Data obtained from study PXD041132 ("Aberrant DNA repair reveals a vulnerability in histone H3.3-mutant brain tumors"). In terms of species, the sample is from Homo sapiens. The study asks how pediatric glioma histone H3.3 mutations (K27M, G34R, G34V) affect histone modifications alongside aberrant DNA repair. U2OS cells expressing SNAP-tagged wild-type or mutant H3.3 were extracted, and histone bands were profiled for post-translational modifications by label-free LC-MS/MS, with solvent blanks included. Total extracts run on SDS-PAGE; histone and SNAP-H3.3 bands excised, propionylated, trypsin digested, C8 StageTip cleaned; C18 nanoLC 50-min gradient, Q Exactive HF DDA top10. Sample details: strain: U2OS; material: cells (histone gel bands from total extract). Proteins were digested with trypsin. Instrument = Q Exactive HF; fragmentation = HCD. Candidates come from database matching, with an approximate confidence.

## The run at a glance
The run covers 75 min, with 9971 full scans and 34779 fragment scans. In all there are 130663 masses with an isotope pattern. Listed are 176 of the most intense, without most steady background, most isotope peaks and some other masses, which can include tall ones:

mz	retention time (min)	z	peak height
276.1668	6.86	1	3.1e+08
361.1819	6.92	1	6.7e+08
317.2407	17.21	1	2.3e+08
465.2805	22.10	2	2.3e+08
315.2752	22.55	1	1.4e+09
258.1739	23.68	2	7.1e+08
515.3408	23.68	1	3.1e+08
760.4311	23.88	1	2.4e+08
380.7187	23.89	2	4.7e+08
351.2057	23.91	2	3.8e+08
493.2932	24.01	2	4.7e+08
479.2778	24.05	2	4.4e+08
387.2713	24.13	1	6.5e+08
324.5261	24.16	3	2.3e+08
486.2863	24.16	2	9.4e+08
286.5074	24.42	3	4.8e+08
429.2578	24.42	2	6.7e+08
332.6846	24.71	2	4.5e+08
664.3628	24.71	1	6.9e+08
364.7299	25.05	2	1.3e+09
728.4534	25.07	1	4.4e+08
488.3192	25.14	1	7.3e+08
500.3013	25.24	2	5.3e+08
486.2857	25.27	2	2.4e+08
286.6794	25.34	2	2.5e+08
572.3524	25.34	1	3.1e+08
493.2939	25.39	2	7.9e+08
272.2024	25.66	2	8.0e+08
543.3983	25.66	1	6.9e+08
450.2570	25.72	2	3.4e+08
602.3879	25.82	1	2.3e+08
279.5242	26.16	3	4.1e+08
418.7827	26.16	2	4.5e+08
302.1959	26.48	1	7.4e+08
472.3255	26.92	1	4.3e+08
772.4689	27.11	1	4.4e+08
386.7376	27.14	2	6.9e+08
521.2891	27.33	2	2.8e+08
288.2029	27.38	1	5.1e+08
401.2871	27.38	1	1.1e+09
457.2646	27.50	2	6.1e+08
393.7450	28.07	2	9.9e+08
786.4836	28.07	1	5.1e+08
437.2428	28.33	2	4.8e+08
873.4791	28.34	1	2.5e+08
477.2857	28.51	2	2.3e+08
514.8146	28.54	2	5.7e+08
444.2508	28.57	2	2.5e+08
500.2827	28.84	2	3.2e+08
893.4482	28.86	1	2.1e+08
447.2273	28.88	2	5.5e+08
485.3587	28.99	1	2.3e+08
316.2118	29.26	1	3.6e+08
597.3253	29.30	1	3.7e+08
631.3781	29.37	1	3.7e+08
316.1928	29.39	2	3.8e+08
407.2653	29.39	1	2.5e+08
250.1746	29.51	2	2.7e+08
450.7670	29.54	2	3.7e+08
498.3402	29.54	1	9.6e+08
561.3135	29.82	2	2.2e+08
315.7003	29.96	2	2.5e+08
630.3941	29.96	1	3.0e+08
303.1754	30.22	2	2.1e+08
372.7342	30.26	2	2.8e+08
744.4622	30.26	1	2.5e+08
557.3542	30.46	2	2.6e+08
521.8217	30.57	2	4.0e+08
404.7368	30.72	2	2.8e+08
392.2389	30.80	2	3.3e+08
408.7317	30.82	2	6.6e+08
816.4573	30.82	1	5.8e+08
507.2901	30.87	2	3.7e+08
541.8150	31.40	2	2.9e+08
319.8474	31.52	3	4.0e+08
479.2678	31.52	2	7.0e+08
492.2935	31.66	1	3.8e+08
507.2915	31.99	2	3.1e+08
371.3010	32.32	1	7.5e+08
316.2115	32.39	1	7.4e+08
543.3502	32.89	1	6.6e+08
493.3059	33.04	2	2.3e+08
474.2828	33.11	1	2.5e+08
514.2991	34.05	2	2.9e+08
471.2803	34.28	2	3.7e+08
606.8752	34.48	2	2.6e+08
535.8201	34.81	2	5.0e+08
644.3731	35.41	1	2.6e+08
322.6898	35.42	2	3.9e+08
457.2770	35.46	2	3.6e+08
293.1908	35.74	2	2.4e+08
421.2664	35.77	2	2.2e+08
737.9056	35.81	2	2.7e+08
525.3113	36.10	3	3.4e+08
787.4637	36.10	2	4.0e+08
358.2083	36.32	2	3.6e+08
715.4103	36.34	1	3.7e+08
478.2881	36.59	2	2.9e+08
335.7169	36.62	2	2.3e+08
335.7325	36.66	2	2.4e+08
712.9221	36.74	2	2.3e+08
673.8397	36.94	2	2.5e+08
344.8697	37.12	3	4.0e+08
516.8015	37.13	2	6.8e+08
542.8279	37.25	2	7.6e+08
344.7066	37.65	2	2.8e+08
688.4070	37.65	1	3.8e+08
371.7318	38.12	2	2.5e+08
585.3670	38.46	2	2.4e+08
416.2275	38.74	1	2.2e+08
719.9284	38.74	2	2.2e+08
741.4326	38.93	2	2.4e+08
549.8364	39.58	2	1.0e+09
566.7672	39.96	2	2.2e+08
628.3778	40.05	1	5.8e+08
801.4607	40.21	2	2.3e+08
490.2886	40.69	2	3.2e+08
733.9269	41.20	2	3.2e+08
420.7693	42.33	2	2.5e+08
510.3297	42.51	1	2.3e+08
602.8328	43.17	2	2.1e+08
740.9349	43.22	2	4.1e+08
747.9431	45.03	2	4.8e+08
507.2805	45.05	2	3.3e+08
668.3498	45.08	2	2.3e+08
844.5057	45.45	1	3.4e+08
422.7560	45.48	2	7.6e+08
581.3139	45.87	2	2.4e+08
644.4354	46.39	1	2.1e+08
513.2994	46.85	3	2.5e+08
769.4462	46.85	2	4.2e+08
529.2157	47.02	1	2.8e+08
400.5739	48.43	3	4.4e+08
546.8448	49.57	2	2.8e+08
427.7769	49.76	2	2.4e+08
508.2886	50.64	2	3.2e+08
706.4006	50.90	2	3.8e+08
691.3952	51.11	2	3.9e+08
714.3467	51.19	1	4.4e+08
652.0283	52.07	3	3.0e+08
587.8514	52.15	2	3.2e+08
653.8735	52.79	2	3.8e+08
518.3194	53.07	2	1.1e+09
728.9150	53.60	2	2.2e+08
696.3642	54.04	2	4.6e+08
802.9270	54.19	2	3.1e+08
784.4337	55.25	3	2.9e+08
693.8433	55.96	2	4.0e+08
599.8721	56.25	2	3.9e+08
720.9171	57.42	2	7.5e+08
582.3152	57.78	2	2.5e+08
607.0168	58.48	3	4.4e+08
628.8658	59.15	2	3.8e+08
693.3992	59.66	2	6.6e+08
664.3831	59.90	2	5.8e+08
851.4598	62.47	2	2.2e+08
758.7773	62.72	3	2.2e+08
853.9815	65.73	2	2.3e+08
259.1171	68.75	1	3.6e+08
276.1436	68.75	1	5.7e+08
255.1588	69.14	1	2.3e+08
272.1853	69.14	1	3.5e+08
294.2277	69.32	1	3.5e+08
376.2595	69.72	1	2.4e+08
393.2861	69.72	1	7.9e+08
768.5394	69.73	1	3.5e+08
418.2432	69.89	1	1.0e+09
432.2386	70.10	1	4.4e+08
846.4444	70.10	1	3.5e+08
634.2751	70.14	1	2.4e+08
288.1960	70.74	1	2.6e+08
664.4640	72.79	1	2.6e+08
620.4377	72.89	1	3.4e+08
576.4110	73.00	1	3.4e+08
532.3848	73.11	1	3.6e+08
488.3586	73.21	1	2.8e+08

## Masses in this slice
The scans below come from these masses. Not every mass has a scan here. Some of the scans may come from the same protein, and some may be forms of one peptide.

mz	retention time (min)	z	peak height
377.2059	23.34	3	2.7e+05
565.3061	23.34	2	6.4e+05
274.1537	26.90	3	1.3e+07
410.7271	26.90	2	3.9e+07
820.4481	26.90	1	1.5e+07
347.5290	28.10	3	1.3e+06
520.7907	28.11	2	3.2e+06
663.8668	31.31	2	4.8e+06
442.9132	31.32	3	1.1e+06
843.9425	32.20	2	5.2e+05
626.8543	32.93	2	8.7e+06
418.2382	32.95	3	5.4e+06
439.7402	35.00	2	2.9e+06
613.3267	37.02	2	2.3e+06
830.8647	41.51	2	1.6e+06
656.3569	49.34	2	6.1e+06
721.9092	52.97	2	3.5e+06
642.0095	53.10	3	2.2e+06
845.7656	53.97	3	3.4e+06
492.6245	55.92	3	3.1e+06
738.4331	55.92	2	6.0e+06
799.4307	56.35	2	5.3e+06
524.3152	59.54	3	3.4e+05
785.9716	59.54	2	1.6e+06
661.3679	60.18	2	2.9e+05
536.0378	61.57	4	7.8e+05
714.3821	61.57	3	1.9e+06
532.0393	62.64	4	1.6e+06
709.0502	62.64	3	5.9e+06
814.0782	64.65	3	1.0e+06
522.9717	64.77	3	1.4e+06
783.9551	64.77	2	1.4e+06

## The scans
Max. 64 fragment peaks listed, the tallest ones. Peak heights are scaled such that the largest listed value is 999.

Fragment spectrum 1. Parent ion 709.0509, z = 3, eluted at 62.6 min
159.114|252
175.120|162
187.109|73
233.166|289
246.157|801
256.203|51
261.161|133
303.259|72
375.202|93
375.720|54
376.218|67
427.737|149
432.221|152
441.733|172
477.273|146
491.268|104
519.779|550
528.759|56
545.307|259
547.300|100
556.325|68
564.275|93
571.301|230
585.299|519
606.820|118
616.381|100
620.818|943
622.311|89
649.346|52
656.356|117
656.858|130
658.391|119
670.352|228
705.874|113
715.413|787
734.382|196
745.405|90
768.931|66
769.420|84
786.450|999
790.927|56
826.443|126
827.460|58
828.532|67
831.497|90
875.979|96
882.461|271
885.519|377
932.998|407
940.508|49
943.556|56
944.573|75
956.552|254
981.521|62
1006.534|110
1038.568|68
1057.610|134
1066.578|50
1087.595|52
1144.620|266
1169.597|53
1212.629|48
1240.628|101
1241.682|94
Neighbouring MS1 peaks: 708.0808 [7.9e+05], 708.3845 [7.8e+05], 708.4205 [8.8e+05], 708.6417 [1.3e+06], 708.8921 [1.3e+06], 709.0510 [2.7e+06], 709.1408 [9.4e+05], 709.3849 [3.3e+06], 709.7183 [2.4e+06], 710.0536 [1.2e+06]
Assigned peaks:
175.120	y1+ +R
246.157	y2+ +A
432.221	y4+ +AD
545.307	y5+ +L
658.391	y6+ +L
715.413	y7+ +G
786.450	y8+ +A
885.519	y9+ +V
956.552	y10+ +A
1087.595	y11+ +M
1144.620	y12+ +G
768.931	y15++ +RHV
826.443	y16++ +D
875.979	y17++ +V
932.998	y18++ +N
1006.534	y19++ +F
261.161	b2+ +LF
375.202	b3+ +N
745.405	b6+ +VDR
882.461	b7+ +H
441.733	b7++
981.521	b8+ +V
491.268	b8++
519.779	b9++ +G
1169.597	b10+ +M
585.299	b10++
1240.628	b11+ +A
620.818	b11++
670.352	b12++ +V
705.874	b13++ +A
734.382	b14++ +G
790.927	b15++ +L
940.508	b18++ +LAD
769.420	y8-NH3+
233.166	a2+
1212.629	a11+
Peptide candidates: {"LFNVDRHVGMAVAGLLADAR": "secure, 99%"}

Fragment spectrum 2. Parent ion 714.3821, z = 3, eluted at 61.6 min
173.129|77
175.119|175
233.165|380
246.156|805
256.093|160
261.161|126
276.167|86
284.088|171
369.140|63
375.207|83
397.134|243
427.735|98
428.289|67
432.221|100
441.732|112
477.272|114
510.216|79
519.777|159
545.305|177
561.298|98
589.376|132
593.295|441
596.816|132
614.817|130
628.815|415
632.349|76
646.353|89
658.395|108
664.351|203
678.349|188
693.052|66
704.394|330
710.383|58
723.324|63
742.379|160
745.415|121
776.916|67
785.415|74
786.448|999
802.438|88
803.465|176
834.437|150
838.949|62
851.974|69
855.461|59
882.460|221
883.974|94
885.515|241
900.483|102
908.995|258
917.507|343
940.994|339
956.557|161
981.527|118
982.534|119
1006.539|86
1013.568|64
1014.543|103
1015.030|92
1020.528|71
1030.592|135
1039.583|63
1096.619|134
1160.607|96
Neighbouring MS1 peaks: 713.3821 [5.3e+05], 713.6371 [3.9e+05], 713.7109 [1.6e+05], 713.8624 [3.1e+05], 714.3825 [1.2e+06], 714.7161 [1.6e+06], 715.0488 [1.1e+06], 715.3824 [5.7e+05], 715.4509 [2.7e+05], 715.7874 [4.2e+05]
Relative to scan 1, this peptide measures about 15.99 Da heavier. The peaks in common include scan 1's y1+, y2+, y4+, y5+, y6+, y8+, y9+ and y10+. Moved by the same mass, divided by the ion's charge: scan 1's b10++ to 593.295, b11++ to 628.815, b12++ to 678.349, b14++ to 742.379, y12+ to 1160.607.
Assigned peaks:
175.119	y1+ +R
246.156	y2+ +A
432.221	y4+ +AD
545.305	y5+ +L
658.395	y6+ +L
786.448	y8+ +AG
885.515	y9+ +V
956.557	y10+ +A
1160.607	y12+ +GM(+15.99)
776.916	y15++ +RHV
834.437	y16++ +D
883.974	y17++ +V
940.994	y18++ +N
261.161	b2+ +LF
375.207	b3+ +N
882.460	b7+
441.732	b7++
981.527	b8+ +V
519.777	b9++ +G
593.295	b10++ +M(+15.99)
628.815	b11++ +A
678.349	b12++ +V
742.379	b14++ +AG
855.461	b16++ +LL
1096.619	y12-CH4SO+
802.438	y16-CH4SO++
851.974	y17-CH4SO++
908.995	y18-CH4SO++
233.165	a2+
693.052	parent-CH4SO+++
982.534	b8+ M+1
Peptide candidates: {"LFNVDRHVGM(+15.99)AVAGLLADAR": "secure, 99%"}

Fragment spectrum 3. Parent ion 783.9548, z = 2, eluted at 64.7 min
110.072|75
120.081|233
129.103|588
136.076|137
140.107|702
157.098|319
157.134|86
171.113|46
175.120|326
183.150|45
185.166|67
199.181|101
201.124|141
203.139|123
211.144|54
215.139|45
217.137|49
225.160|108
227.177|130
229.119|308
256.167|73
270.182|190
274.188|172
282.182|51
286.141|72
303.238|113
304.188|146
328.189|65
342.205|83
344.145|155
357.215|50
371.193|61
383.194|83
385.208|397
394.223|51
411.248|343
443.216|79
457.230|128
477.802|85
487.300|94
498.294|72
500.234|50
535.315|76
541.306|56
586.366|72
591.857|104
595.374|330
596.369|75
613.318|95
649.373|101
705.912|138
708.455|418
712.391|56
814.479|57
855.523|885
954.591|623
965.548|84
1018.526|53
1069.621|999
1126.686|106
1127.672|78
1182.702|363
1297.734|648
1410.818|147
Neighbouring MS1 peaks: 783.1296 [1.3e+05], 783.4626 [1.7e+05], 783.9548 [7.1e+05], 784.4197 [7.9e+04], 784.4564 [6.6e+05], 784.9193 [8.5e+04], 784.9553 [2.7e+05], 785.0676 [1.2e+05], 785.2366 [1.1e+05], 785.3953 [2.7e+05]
Assigned peaks:
175.120	y1+ +R
274.188	y2+ +V
411.248	y3+ +H
595.374	y4+ +K(+56.03)
708.455	y5+ +L
855.523	y6+ +F
954.591	y7+ +V
477.802	y7++
1069.621	y8+ +D
535.315	y8++
1182.702	y9+ +L
591.857	y9++
1297.734	y10+ +D
649.373	y10++
1410.818	y11+ +I
705.912	y11++
157.098	b2+ +GV
270.182	b3+ +I
385.208	b4+ +D
498.294	b5+ +L
613.318	b6+ +D
712.391	b7+ +V
394.223	y3-NH3+
129.103	a2+
357.215	a4+
201.124	int ID-CO
229.119	int ID
328.189	int VID
342.205	int IDL
344.145	int DLD
443.216	int DLDV
457.230	int IDLD
110.072	Imm-H
120.081	Imm-F
Peptide candidates: {"GVIDLDVFLK(+56.03)HVR": "probable, 90%"}

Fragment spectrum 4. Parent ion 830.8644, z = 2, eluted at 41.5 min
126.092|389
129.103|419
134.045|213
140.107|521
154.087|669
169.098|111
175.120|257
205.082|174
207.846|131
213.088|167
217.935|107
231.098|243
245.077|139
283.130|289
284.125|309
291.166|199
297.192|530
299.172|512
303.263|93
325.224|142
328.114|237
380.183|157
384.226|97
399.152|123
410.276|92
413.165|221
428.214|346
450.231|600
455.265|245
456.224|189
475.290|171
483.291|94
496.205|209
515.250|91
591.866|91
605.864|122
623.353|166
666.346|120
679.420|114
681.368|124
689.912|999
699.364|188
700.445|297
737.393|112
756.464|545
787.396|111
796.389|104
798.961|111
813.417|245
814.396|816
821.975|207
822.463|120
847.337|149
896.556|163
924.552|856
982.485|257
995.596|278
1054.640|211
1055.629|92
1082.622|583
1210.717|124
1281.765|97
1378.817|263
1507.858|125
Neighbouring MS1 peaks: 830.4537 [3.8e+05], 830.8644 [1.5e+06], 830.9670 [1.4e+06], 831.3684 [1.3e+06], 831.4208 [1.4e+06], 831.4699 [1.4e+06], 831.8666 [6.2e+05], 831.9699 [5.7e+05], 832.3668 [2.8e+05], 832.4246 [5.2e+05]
Assigned peaks:
134.045	y1+ +D
205.082	y2+ +A
847.337	y8+
299.172	b2+ +NK(+56.03)
428.214	b3+ +E
515.250	b4+ +S
699.364	b5+ +K(+56.03)
814.396	b6+ +D
456.224	b7++ +P
982.485	b8+ +A
796.389	b6-H2O+
Peptide candidates: {"NK(+56.03)ESK(+56.03)DPADETEAD": "probable, 90%"}

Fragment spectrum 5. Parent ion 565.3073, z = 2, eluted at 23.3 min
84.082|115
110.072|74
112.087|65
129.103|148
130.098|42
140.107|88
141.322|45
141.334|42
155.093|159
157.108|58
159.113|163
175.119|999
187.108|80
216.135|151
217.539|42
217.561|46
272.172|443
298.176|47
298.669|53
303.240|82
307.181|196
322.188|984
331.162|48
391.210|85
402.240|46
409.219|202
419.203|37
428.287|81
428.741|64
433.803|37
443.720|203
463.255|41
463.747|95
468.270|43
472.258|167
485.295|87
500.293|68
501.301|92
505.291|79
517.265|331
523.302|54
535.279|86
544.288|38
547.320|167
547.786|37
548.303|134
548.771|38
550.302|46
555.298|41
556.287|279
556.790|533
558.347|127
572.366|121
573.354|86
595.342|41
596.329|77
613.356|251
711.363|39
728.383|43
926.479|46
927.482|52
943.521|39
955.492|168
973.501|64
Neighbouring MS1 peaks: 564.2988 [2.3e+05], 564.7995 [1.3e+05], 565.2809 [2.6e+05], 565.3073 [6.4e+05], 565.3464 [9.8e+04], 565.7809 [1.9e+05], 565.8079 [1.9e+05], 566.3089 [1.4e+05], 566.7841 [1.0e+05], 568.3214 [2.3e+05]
Assigned peaks:
175.119	y1+ +R
485.295	y4+ +PGR
613.356	y5+ +Q
307.181	y5++
728.383	y6+ +D
428.741	y7++ +K
943.521	y8+ +S
472.258	y8++
187.108	b2+ +SV
402.240	b4+ +SK
517.265	b5+ +D
955.492	b9+
157.108	y1-H2O+
468.270	y4-NH3+
596.329	y5-NH3+
298.669	y5-NH3++
711.363	y6-NH3+
926.479	y8-NH3+
463.255	y8-H2O++
463.747	y8-NH3++
159.113	a2+
556.790	parent-NH3++
216.135	int SK
331.162	int SKD
84.082	Imm-K-NH3
112.087	Imm-R-NH3
927.482	y8-NH3+ M+1
Peptide candidates: {"SVSKDQPGRR": "secure, 99%"}

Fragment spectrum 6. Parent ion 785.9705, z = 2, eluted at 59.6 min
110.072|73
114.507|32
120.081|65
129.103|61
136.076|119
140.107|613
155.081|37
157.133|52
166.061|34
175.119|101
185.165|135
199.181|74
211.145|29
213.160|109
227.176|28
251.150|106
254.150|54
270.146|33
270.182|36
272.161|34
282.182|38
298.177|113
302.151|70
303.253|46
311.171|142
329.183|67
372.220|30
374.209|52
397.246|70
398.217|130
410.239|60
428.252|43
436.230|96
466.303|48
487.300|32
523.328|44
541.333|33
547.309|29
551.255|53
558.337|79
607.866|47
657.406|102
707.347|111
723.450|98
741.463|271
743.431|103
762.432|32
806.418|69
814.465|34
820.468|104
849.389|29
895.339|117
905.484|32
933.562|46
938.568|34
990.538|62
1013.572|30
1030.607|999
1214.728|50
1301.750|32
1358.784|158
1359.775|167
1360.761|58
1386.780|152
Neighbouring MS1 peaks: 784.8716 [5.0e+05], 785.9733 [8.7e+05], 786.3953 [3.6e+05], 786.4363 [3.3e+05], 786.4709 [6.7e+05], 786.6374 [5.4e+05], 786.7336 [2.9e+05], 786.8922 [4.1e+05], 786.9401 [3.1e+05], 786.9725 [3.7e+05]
Assigned peaks:
175.119	y1+ +R
487.300	y4+ +LAQ
558.337	y5+ +A
657.406	y6+ +V
820.468	y7+ +Y
1030.607	y9+ +PL
1214.728	y10+ +K(+56.03)
607.866	y10++
1301.750	y11+ +S
1358.784	y12+ +G
213.160	b2+ +IV
270.182	b3+ +G
541.333	b5+ +SK(+56.03)
1013.572	y9-NH3+
523.328	b5-H2O+
185.165	a2+
311.171	int GSK(+56.03)-H2O
329.183	int GSK(+56.03)
374.209	int PLY
428.252	int VGSK(+56.03)
136.076	Imm-Y
Peptide candidates: {"IVGSK(+56.03)PLYVALAQR": "probable, 90%"}

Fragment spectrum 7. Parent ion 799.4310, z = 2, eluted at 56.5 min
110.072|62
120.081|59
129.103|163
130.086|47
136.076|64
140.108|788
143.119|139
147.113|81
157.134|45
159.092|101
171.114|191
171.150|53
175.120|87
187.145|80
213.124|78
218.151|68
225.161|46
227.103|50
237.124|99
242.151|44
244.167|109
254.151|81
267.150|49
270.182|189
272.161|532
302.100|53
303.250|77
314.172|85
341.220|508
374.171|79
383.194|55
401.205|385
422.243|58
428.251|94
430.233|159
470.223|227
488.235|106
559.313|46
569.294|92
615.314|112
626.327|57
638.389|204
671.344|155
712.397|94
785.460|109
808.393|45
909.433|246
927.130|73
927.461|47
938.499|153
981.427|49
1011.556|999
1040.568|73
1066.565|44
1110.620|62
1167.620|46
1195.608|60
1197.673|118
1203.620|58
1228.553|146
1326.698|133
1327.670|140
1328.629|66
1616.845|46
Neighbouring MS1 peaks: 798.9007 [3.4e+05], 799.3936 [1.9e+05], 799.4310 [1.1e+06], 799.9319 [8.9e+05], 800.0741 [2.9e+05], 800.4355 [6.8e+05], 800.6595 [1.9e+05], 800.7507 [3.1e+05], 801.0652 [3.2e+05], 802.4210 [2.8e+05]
Assigned peaks:
147.113	y1+ +K
244.167	y2+ +P
341.220	y3+ +P
428.251	y4+ +S
638.389	y6+ +PL
785.460	y7+ +F
1011.556	y9+ +PE
1110.620	y10+ +V
1326.698	y12+ +ES
272.161	b2+ +SK(+56.03)
401.205	b3+ +E
488.235	b4+ +S
129.103	y1-H2O+
130.086	y1-NH3+
254.151	b2-H2O+
383.194	b3-H2O+
470.223	b4-H2O+
569.294	b5-H2O+
227.103	int PE
314.172	int K(+56.03)E
374.171	int PEF
671.344	int PEFPLS
120.081	Imm-F
Peptide candidates: {"SK(+56.03)ESVPEFPLSPPK": "probable, 90%"}

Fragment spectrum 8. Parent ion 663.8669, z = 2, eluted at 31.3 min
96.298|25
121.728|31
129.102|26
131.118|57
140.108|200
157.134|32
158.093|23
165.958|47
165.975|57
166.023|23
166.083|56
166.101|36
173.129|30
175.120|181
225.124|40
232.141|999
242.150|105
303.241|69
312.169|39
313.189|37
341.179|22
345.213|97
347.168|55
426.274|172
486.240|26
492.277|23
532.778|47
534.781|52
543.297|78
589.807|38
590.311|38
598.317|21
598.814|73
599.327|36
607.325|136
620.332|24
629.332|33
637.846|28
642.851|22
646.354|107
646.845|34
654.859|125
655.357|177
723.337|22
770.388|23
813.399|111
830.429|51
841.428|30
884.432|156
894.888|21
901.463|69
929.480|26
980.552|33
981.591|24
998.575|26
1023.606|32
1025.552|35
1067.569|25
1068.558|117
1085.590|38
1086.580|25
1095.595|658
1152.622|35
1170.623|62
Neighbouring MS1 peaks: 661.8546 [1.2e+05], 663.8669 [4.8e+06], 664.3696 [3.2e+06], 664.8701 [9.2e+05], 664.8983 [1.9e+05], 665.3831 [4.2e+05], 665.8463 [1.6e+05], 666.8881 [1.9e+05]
Assigned peaks:
175.120	y1+ +R
232.141	y2+ +G
347.168	y3+ +D
830.429	y8+
901.463	y9+ +A
1085.590	y10+ +K(+56.03)
543.297	y10++
607.325	y11++ +Q
242.150	b2+ +IQ
426.274	b3+ +K(+56.03)
980.552	b9+
1095.595	b10+ +D
1152.622	b11+ +G
158.093	y1-NH3+
486.240	y4-NH3+
813.399	y8-NH3+
884.432	y9-NH3+
1067.569	y10-H2O+
1068.558	y10-NH3+
534.781	y10-NH3++
598.317	y11-H2O++
598.814	y11-NH3++
225.124	b2-NH3+
654.859	parent-H2O++
655.357	parent-NH3++
313.189	int QK(+56.03)
Peptide candidates: {"IQK(+56.03)AGGNVRDGR": "probable, 90%"}

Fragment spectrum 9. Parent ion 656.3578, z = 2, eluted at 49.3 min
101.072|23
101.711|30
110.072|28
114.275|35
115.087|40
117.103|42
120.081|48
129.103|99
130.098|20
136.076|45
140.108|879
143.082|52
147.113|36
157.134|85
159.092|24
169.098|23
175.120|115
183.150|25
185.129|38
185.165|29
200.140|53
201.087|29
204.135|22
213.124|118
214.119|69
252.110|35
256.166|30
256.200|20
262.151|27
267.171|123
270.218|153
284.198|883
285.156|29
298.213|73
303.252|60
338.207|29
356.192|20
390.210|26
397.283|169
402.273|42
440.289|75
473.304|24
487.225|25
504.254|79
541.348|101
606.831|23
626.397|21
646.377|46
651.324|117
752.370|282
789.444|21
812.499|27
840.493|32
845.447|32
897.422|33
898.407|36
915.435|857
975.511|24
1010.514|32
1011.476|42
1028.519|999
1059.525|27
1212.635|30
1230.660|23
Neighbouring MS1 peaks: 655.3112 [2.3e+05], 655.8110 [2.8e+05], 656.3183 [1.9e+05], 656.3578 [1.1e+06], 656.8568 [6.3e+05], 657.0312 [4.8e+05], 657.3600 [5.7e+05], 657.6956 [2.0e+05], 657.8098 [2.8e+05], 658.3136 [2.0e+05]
Assigned peaks:
175.120	y1+ +R
262.151	y2+ +S
390.210	y3+ +Q
504.254	y4+ +N
651.324	y5+ +F
752.370	y6+ +T
915.435	y7+ +Y
1028.519	y8+ +I
1212.635	y9+ +K(+56.03)
284.198	b2+ +VK(+56.03)
397.283	b3+ +I
487.225	y4-NH3+
897.422	y7-H2O+
898.407	y7-NH3+
1010.514	y8-H2O+
267.171	b2-NH3+
256.200	a2+
270.218	int K(+56.03)I-CO
298.213	int K(+56.03)I
101.072	Imm-Q
120.081	Imm-F
136.076	Imm-Y
Peptide candidates: {"VK(+56.03)IYTFNQSR": "probable, 90%"}

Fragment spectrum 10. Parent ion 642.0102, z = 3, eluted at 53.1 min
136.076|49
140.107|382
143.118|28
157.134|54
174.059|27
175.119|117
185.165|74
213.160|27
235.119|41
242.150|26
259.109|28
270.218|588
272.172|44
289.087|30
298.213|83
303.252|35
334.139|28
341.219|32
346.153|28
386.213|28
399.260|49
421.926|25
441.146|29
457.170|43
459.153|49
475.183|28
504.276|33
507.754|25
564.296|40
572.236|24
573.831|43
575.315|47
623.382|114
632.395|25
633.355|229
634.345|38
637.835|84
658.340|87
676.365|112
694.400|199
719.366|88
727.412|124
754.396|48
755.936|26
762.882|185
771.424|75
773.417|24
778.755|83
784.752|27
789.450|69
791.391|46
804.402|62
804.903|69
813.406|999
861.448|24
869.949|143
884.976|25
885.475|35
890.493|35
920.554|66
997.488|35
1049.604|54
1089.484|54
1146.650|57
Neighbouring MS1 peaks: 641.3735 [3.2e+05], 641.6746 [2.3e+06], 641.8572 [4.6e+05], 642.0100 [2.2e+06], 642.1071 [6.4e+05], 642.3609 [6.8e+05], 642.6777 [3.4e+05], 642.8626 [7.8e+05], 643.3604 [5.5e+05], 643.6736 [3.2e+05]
Assigned peaks:
175.119	y1+ +R
272.172	y2+ +P
771.424	y7+
386.213	y7++
507.754	y9++ +NE
564.296	y10++ +L
637.835	y11++ +F
719.366	y12++ +Y
762.882	y13++ +S
813.406	y14++ +T
869.949	y15++ +I
298.213	b2+ +K(+56.03)I
399.260	b3+ +T
754.396	y7-NH3+
997.488	y9-NH3+
804.402	y14-H2O++
157.134	a1+
270.218	a2+
136.076	Imm-Y
804.903	y14-H2O++ M+1
Peptide candidates: {"K(+56.03)ITSYFLNEGSQARPR as its M+1 isotope": "favoured, 75%"}

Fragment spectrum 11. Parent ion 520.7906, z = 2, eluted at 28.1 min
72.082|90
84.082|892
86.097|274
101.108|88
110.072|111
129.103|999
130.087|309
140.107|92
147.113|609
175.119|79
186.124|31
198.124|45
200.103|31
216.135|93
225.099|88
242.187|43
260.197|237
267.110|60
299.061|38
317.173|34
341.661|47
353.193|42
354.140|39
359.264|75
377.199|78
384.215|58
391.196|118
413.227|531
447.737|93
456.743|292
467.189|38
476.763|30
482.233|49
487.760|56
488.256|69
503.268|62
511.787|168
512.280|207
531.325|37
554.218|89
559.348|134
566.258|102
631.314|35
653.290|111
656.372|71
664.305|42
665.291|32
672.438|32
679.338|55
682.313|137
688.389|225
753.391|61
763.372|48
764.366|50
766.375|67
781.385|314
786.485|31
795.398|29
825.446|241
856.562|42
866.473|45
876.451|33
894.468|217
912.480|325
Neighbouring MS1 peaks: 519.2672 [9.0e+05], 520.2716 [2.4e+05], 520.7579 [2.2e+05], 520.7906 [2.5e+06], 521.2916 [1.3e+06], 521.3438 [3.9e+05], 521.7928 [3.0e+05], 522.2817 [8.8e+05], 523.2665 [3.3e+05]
Assigned peaks:
147.113	y1+ +K
260.197	y2+ +L
359.264	y3+ +V
559.348	y5+ +AE
688.389	y6+ +E
825.446	y7+ +H
413.227	y7++
912.480	y8+ +S
456.743	y8++
216.135	b2+ +KS
353.193	b3+ +H
482.233	b4+ +E
682.313	b6+ +AE
341.661	b6++
781.385	b7+ +V
391.196	b7++
894.468	b8+ +L
447.737	b8++
129.103	y1-H2O+
130.087	y1-NH3+
242.187	y2-H2O+
198.124	b2-H2O+
664.305	b6-H2O+
665.291	b6-NH3+
763.372	b7-H2O+
876.451	b8-H2O+
101.108	a1+
753.391	a7+
866.473	a8+
511.787	parent-H2O++
512.280	parent-NH3++
225.099	int SH
267.110	int HE
354.140	int SHE
467.189	int HEAE
72.082	Imm-V
84.082	Imm-K-NH3
86.097	Imm-L/I
110.072	Imm-H
Peptide candidates: {"KSHEAEVLK": "secure, 99%"}

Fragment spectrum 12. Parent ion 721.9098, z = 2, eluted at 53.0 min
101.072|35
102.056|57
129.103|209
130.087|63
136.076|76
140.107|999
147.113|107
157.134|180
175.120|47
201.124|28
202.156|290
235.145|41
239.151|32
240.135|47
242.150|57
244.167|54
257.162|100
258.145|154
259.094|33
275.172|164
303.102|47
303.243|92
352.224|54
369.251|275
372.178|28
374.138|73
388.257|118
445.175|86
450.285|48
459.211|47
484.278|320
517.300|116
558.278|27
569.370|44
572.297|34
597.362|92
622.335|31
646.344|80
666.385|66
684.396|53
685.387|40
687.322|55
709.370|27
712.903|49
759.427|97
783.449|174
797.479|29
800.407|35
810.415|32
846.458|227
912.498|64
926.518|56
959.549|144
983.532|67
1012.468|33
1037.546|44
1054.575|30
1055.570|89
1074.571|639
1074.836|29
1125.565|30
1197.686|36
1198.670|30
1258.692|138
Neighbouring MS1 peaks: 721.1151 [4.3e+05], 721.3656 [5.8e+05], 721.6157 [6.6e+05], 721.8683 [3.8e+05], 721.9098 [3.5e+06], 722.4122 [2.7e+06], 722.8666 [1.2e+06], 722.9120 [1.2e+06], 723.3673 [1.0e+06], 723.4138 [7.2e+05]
Assigned peaks:
147.113	y1+ +K
275.172	y2+ +Q
388.257	y3+ +I
517.300	y4+ +E
646.344	y5+ +E
759.427	y6+ +L
846.458	y7+ +S
959.549	y8+ +L
1074.571	y9+ +D
1258.692	y10+ +K(+56.03)
369.251	b2+ +K(+56.03)K(+56.03)
484.278	b3+ +D
597.362	b4+ +L
684.396	b5+ +S
797.479	b6+ +L
926.518	b7+ +E
1055.570	b8+ +E
129.103	y1-H2O+
130.087	y1-NH3+
257.162	y2-H2O+
258.145	y2-NH3+
352.224	b2-NH3+
666.385	b5-H2O+
1037.546	b8-H2O+
157.134	a1+
569.370	a4+
712.903	parent-H2O++
201.124	int LS
242.150	int IQ
259.094	int EE
372.178	int LEE
459.211	int SLEE
101.072	Imm-Q
102.056	Imm-E
Peptide candidates: {"K(+56.03)K(+56.03)DLSLEEIQK": "uncertain, 60%", "(+56.03)-KK(+56.03)DLSLEEIQK": "outside chance, 30%"}
The fragments leave the site open.

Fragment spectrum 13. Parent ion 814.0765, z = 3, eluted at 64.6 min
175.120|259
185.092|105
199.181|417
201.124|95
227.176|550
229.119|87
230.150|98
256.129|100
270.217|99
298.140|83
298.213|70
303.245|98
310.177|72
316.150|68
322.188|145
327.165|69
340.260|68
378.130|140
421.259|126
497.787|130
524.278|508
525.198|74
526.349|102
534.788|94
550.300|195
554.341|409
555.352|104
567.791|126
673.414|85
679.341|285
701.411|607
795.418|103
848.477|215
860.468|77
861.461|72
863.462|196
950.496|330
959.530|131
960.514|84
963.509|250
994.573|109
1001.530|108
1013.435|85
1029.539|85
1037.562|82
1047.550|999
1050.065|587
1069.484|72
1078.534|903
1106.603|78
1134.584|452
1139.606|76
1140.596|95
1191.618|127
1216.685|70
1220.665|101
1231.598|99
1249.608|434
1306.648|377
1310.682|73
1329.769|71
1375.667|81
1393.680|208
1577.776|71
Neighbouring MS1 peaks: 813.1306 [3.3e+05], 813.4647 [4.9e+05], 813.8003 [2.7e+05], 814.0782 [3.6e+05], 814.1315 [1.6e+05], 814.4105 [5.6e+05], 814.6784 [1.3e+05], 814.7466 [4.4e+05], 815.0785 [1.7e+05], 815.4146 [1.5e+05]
Assigned peaks:
175.120	y1+ +R
322.188	y2+ +F
421.259	y3+ +V
550.300	y4+ +E
679.341	y5+ +E
863.462	y6+ +K(+56.03)
950.496	y7+ +S
1047.550	y8+ +P
524.278	y8++
1134.584	y9+ +S
567.791	y9++
1249.608	y10+ +D
554.341	b6+
701.411	b7+ +F
848.477	b8+ +F
963.509	b9+ +D
1078.534	b10+ +D
1191.618	b11+ +L
1306.648	b12+ +D
1393.680	b13+ +S
1577.776	b15+ +PS
1029.539	y8-H2O+
1231.598	y10-H2O+
1375.667	b13-H2O+
526.349	a6+
673.414	a7+
185.092	int SP
201.124	int DL-CO
229.119	int DL
298.140	int LDS-H2O
316.150	int LDS
378.130	int FDD
525.198	int FFDD
Peptide candidates: {"RGIGGIFFDDLDSPSK(+56.03)EEVFR": "probable, 90%"}

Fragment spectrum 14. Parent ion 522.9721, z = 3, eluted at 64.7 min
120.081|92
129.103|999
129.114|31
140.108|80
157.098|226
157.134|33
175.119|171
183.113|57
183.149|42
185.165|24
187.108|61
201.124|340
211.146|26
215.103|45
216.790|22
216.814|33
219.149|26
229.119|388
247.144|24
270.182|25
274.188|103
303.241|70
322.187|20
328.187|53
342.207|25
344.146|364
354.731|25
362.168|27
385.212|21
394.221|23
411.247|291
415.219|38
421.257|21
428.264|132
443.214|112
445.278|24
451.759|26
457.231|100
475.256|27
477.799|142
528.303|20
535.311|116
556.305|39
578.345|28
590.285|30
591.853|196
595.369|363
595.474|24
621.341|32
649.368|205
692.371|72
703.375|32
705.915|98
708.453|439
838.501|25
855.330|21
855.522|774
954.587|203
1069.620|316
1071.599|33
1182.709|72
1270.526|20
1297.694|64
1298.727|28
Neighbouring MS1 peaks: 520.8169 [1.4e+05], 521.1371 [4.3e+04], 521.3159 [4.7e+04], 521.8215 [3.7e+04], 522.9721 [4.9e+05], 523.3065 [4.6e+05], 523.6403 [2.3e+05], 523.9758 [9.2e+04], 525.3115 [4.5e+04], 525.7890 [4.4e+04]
The same neutral mass as scan 3, in a different charge state and at about the same time. Shared peaks include that scan's y7+, y7++, y8+, y8++, y9+, y9++, y10++ and y11++.
Assigned peaks:
175.119	y1+ +R
274.188	y2+ +V
411.247	y3+ +H
595.369	y4+ +K(+56.03)
708.453	y5+ +L
354.731	y5++
855.522	y6+ +F
428.264	y6++
954.587	y7+ +V
477.799	y7++
1069.620	y8+ +D
535.311	y8++
1182.709	y9+ +L
591.853	y9++
649.368	y10++ +D
705.915	y11++ +I
157.098	b2+ +GV
270.182	b3+ +I
385.212	b4+ +D
394.221	y3-NH3+
578.345	y4-NH3+
838.501	y6-NH3+
129.103	a2+
187.108	int DV-CO
201.124	int ID-CO
215.103	int DV
219.149	int VF-CO
229.119	int ID
247.144	int VF
322.187	int K(+56.03)H
328.187	int VID
344.146	int DLD
421.257	int K(+56.03)HV
443.214	int DLDV
457.231	int IDLD
475.256	int LDVF
120.081	Imm-F
129.114	Imm-R
Peptide candidates: {"GVIDLDVFLK(+56.03)HVR": "probable, 90%"}

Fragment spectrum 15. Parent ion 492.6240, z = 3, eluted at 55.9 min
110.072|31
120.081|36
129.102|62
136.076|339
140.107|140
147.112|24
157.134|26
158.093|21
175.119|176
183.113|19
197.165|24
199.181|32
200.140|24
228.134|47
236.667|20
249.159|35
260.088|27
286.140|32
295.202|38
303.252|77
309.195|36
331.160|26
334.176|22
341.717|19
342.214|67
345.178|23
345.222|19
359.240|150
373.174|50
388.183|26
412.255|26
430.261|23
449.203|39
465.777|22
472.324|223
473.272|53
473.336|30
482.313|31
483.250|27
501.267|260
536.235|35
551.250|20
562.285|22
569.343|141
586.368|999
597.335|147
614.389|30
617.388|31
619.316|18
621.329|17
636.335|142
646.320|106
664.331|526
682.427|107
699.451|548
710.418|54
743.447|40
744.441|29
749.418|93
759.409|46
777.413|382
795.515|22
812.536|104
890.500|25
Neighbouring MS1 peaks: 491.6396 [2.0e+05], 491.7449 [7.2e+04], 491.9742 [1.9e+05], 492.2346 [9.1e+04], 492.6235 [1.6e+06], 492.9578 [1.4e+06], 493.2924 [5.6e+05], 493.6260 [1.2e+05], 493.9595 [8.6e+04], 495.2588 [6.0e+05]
Assigned peaks:
175.119	y1+ +R
359.240	y2+ +K(+56.03)
472.324	y3+ +L
236.667	y3++
586.368	y4+ +N
699.451	y5+ +I
812.536	y6+ +I
331.160	b3+ +KSD
388.183	b4+ +G
501.267	b5+ +I
664.331	b6+ +Y
777.413	b7+ +I
890.500	b8+ +I
158.093	y1-NH3+
342.214	y2-NH3+
569.343	y4-NH3+
682.427	y5-NH3+
341.717	y5-NH3++
795.515	y6-NH3+
646.320	b6-H2O+
759.409	b7-H2O+
473.272	a5+
636.335	a6+
749.418	a7+
200.140	int IN-CO
228.134	int IN
260.088	int SDG
286.140	int DGI
334.176	int GIY
373.174	int SDGI
412.255	int NLK(+56.03)
449.203	int DGIY
136.076	Imm-Y
Peptide candidates: {"KSDGIYIINLK(+56.03)R": "probable, 90%"}

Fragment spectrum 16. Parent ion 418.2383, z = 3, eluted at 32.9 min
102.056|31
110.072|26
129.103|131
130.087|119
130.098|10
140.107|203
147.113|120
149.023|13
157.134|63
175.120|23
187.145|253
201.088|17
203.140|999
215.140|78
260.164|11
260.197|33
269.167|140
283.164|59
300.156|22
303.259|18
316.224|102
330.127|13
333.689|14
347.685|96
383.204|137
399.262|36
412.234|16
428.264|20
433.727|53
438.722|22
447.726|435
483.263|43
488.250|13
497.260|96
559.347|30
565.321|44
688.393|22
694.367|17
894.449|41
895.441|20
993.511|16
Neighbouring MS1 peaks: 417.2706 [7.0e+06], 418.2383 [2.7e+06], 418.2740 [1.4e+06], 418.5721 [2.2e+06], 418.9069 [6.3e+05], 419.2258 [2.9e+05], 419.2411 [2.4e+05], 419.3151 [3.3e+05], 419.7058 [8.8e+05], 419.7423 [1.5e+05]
Compared with scan 11, this peptide measures about 212.13 Da heavier. Recurring here: scan 11's y1+, y2+, y5+ and y6+. Shifted by that mass, divided by the ion's charge: that scan's b2+ to 428.264 (b3+ here), b3+ to 565.321 (b4+ here), b4+ to 694.367 (b5+ here), b6+ to 894.449 (b7+ here), b6++ to 447.726 (b7++ here).
Assigned peaks:
147.113	y1+ +K
260.197	y2+ +L
559.347	y5+ +AEV
688.393	y6+ +E
428.264	b3+ +RK(+56.03)S
565.321	b4+ +H
283.164	b4++
694.367	b5+ +E
347.685	b5++
383.204	b6++ +A
894.449	b7+ +E
447.726	b7++
993.511	b8+ +V
497.260	b8++
129.103	y1-H2O+
130.087	y1-NH3+
438.722	b7-H2O++
488.250	b8-H2O++
412.234	parent-H2O+++
300.156	int AEV
330.127	int EAE
102.056	Imm-E
110.072	Imm-H
Peptide candidates: {"RK(+56.03)SHEAEVLK": "probable, 85%"}

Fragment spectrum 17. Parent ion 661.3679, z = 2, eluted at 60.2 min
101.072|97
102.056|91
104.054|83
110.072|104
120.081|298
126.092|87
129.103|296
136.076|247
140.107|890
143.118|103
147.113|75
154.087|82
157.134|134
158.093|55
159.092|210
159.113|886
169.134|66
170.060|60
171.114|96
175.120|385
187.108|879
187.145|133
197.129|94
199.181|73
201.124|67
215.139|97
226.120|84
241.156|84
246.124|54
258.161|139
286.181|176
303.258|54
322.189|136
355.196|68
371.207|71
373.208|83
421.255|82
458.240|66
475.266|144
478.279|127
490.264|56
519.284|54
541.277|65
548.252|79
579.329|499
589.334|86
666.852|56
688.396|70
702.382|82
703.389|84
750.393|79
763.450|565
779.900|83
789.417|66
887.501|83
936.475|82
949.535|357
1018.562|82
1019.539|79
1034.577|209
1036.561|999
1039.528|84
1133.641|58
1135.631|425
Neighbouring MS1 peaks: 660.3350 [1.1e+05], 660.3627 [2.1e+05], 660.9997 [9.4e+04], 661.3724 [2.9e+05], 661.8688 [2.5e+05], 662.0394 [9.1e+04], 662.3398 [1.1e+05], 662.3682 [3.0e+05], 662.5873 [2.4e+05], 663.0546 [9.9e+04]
Assigned peaks:
175.120	y1+ +R
322.189	y2+ +F
421.255	y3+ +V
478.279	y4+ +G
579.329	y5+ +T
763.450	y6+ +K(+56.03)
949.535	y7+ +W
475.266	y7++
1036.561	y8+ +S
1135.631	y9+ +V
187.108	b2+ +SV
286.181	b3+ +V
373.208	b4+ +S
158.093	y1-NH3+
1018.562	y8-H2O+
1019.539	y8-NH3+
355.196	b4-H2O+
541.277	b5-H2O+
159.113	a2+
371.207	int WK(+56.03)
458.240	int SWK(+56.03)
120.081	Imm-F
159.092	Imm-W
Peptide candidates: {"SVVSWK(+56.03)TGVFR": "probable, 90%"}

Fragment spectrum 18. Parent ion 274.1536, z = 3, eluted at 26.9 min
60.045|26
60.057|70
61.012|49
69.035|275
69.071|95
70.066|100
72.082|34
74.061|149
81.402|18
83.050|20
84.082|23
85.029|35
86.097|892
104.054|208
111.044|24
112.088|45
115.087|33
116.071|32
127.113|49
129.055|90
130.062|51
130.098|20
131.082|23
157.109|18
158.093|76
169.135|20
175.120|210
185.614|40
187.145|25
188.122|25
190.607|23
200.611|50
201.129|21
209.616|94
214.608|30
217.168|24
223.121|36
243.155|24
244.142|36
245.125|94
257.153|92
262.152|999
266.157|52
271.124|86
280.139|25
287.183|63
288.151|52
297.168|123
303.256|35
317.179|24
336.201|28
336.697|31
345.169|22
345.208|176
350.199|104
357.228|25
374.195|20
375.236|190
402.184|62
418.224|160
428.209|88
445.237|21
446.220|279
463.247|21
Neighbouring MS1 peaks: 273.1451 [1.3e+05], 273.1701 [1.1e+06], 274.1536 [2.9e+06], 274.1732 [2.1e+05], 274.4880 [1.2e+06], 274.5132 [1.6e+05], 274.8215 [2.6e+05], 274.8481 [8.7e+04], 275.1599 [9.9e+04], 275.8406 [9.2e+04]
Assigned peaks:
175.120	y1+ +R
262.152	y2+ +S
375.236	y3+ +I
188.122	y3++
345.208	y6++ +RGT
288.151	b2+ +MR
345.169	b3+ +G
446.220	b4+ +T
157.109	y1-H2O+
158.093	y1-NH3+
244.142	y2-H2O+
245.125	y2-NH3+
357.228	y3-H2O+
336.201	y6-H2O++
336.697	y6-NH3++
271.124	b2-NH3+
428.209	b4-H2O+
214.608	b4-H2O++
317.179	a3+
418.224	a4+
60.045	Imm-S
74.061	Imm-T
86.097	Imm-L/I
104.054	Imm-M
112.088	Imm-R-NH3
Peptide candidates: {"MRGTISR": "secure, 99%"}

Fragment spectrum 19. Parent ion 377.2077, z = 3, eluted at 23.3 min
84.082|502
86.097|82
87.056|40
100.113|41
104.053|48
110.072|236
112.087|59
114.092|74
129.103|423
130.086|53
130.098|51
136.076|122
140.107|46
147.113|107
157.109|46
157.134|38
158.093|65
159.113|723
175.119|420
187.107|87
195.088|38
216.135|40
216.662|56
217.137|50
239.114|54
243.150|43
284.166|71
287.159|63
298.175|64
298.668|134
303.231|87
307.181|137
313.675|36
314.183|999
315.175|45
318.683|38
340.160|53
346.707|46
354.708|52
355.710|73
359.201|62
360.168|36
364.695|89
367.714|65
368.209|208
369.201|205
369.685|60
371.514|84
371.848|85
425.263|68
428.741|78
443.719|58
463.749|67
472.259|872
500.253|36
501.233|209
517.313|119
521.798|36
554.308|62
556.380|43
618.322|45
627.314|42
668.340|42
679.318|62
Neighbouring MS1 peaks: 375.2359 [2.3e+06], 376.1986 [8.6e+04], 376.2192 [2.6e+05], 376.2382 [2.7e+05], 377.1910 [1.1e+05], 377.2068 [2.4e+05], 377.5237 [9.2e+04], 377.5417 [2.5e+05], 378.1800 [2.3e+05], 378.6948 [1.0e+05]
Same neutral mass as scan 5, at another charge and at about the same time. Recurring here: that scan's b2+, y1+, y5++, y7++ and y8++.
Assigned peaks:
175.119	y1+ +R
243.150	y4++ +PGR
307.181	y5++ +Q
364.695	y6++ +D
428.741	y7++ +K
472.259	y8++ +S
315.175	y8+++
521.798	y9++ +V
187.107	b2+ +SV
157.109	y1-H2O+
158.093	y1-NH3+
298.668	y5-NH3++
463.749	y8-NH3++
627.314	b6-H2O+
159.113	a2+
84.082	Imm-K-NH3
112.087	Imm-R-NH3
Peptide candidates: {"SVSKDQPGRR": "secure, 99%"}

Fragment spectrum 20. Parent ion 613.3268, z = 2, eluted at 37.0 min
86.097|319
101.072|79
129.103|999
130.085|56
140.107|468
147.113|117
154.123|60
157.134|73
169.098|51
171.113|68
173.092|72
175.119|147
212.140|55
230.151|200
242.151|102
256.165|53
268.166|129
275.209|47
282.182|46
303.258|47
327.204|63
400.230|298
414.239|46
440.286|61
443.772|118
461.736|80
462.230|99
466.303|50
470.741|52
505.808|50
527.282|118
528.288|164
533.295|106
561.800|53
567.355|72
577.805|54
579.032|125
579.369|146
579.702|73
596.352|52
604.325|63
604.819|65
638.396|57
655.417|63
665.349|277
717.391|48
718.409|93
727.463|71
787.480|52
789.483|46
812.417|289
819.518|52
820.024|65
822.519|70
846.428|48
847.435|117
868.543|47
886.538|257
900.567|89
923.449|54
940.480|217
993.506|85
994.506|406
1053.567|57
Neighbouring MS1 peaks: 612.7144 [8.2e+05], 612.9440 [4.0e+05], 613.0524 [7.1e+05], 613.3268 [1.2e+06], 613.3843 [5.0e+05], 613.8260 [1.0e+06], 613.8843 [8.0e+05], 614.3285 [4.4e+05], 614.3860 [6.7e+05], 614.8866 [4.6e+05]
Assigned peaks:
175.119	y1+ +R
400.230	y3+ +PQ
528.288	y4+ +Q
665.349	y5+ +H
812.417	y6+ +F
940.480	y7+ +Q
470.741	y7++
1053.567	y8+ +I
527.282	y8++
577.805	y9++ +T
173.092	b2+ +AT
414.239	b4+ +IQ
923.449	y7-NH3+
462.230	y7-NH3++
268.166	b3-H2O+
604.325	parent-H2O++
604.819	parent-NH3++
86.097	Imm-L/I
101.072	Imm-Q
Peptide candidates: {"ATIQFHQPQR": "secure, 99%"}

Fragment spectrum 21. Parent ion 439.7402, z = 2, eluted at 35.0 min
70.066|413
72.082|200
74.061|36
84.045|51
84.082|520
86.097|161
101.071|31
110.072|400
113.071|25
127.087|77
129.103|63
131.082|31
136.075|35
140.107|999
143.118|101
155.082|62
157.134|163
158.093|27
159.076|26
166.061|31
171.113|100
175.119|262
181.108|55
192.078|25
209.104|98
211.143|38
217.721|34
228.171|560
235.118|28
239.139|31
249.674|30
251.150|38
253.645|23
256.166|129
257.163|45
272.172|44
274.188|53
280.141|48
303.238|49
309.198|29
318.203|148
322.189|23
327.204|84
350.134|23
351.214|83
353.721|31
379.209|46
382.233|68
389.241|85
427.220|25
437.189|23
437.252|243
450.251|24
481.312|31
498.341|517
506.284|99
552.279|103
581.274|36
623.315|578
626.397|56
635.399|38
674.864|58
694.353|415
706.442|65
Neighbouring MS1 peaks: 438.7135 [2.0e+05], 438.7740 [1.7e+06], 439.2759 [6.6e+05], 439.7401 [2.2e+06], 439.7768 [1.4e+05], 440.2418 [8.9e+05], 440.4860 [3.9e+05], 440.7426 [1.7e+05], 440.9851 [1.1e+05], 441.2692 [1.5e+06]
Assigned peaks:
175.119	y1+ +R
274.188	y2+ +V
437.252	y3+ +Y
552.279	y4+ +D
623.315	y5+ +A
694.353	y6+ +A
256.166	b2+ +K(+56.03)A
327.204	b3+ +A
158.093	y1-NH3+
257.163	y2-NH3+
239.139	b2-NH3+
157.134	a1+
228.171	a2+
350.134	int ADY
72.082	Imm-V
136.075	Imm-Y
Peptide candidates: {"K(+56.03)AADYVR": "probable, 90%"}

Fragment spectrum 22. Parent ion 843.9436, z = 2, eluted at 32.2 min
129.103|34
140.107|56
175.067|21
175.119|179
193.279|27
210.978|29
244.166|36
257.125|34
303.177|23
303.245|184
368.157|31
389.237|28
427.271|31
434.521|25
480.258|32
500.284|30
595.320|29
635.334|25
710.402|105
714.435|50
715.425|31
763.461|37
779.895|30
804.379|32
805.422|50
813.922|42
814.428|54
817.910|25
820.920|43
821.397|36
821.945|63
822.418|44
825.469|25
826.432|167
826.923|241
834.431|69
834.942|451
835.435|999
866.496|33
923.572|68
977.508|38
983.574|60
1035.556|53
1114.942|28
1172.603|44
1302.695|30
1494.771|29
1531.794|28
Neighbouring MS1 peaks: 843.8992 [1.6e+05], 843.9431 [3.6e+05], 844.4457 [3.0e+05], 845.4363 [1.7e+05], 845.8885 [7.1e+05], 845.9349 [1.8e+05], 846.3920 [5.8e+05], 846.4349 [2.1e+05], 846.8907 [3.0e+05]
Assigned peaks:
175.119	y1+ +R
710.402	y6+
866.496	y7+ +R
595.320	y10++ +HGE
1302.695	y11+ +L
257.125	b2+ +QQ
635.334	b5+ +QLH
821.397	b7+ +GE
977.508	b8+ +R
1035.556	y9-NH3+
1172.603	y10-NH3+
368.157	b3-NH3+
480.258	b4-H2O+
804.379	b7-NH3+
1494.771	b13-H2O+
834.942	parent-H2O++
835.435	parent-NH3++
Peptide candidates: {"QQQLHGERPHLTSR": "secure, 99%"}

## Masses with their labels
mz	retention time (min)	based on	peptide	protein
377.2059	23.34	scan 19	SVSKDQPGRR	CCDC137
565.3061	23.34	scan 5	SVSKDQPGRR	CCDC137
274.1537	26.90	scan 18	MRGTISR	RPSA (or a close relative)
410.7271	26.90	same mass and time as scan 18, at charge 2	MRGTISR	RPSA (or a close relative)
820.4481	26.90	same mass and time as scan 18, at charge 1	MRGTISR	RPSA (or a close relative)
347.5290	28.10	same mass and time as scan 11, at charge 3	KSHEAEVLK	STMN1
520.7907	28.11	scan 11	KSHEAEVLK	STMN1
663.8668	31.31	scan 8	IQK(+56.03)AGGNVRDGR	ILKAP
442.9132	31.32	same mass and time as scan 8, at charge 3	IQK(+56.03)AGGNVRDGR	ILKAP
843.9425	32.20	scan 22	QQQLHGERPHLTSR	CCDC137
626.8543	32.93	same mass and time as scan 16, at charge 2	RK(+56.03)SHEAEVLK	STMN1
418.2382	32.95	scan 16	RK(+56.03)SHEAEVLK	STMN1
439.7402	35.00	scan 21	K(+56.03)AADYVR	MPC1
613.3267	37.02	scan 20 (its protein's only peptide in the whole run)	ATIQFHQPQR	RIOX2 (rests on one peptide)
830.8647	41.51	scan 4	NK(+56.03)ESK(+56.03)DPADETEAD	STMN1
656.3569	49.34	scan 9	VK(+56.03)IYTFNQSR	UGP2
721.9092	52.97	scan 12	K(+56.03)K(+56.03)DLSLEEIQK (site uncertain)	STMN1 (or a close relative)
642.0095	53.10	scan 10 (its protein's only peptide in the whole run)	K(+56.03)ITSYFLNEGSQARPR as its M+1 isotope (uncertain)	RNASEH2A, if the peptide is right (rests on one peptide)
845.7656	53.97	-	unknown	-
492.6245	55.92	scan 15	KSDGIYIINLK(+56.03)R	RPSA (or a close relative)
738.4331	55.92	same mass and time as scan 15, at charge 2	KSDGIYIINLK(+56.03)R	RPSA (or a close relative)
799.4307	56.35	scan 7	SK(+56.03)ESVPEFPLSPPK	STMN1
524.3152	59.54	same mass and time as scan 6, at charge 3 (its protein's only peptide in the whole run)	IVGSK(+56.03)PLYVALAQR	PABPC4 (rests on one peptide)
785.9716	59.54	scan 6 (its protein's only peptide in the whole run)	IVGSK(+56.03)PLYVALAQR	PABPC4 (rests on one peptide)
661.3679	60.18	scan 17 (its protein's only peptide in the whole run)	SVVSWK(+56.03)TGVFR	APOBEC3C (rests on one peptide)
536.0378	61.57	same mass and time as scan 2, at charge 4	LFNVDRHVGM(+15.99)AVAGLLADAR	PSMA3
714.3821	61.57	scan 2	LFNVDRHVGM(+15.99)AVAGLLADAR	PSMA3
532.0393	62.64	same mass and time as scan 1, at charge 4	LFNVDRHVGMAVAGLLADAR	PSMA3
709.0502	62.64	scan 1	LFNVDRHVGMAVAGLLADAR	PSMA3
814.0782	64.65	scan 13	RGIGGIFFDDLDSPSK(+56.03)EEVFR	CPOX
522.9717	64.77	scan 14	GVIDLDVFLK(+56.03)HVR	TSG101
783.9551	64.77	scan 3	GVIDLDVFLK(+56.03)HVR	TSG101

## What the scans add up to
- Scans 4, 7, 11, 12 and 16: 5 peptides of Stathmin (STMN1, P16949). These scans cover residues 28-52, 61-70 and 136-149 of its 149 residues. 1 of the peptides could also come from a close relative.
- Scans 5, 19 and 22: 2 peptides of Coiled-coil domain-containing protein 137 (CCDC137, Q6PK04). These scans cover residues 215-224 and 269-282 of its 289 residues.
- Scans 15 and 18: 2 peptides of Small ribosomal subunit protein uS2 (RPSA, P08865). These scans cover residues 42-53 and 185-191 of its 295 residues. Each could also come from a close relative.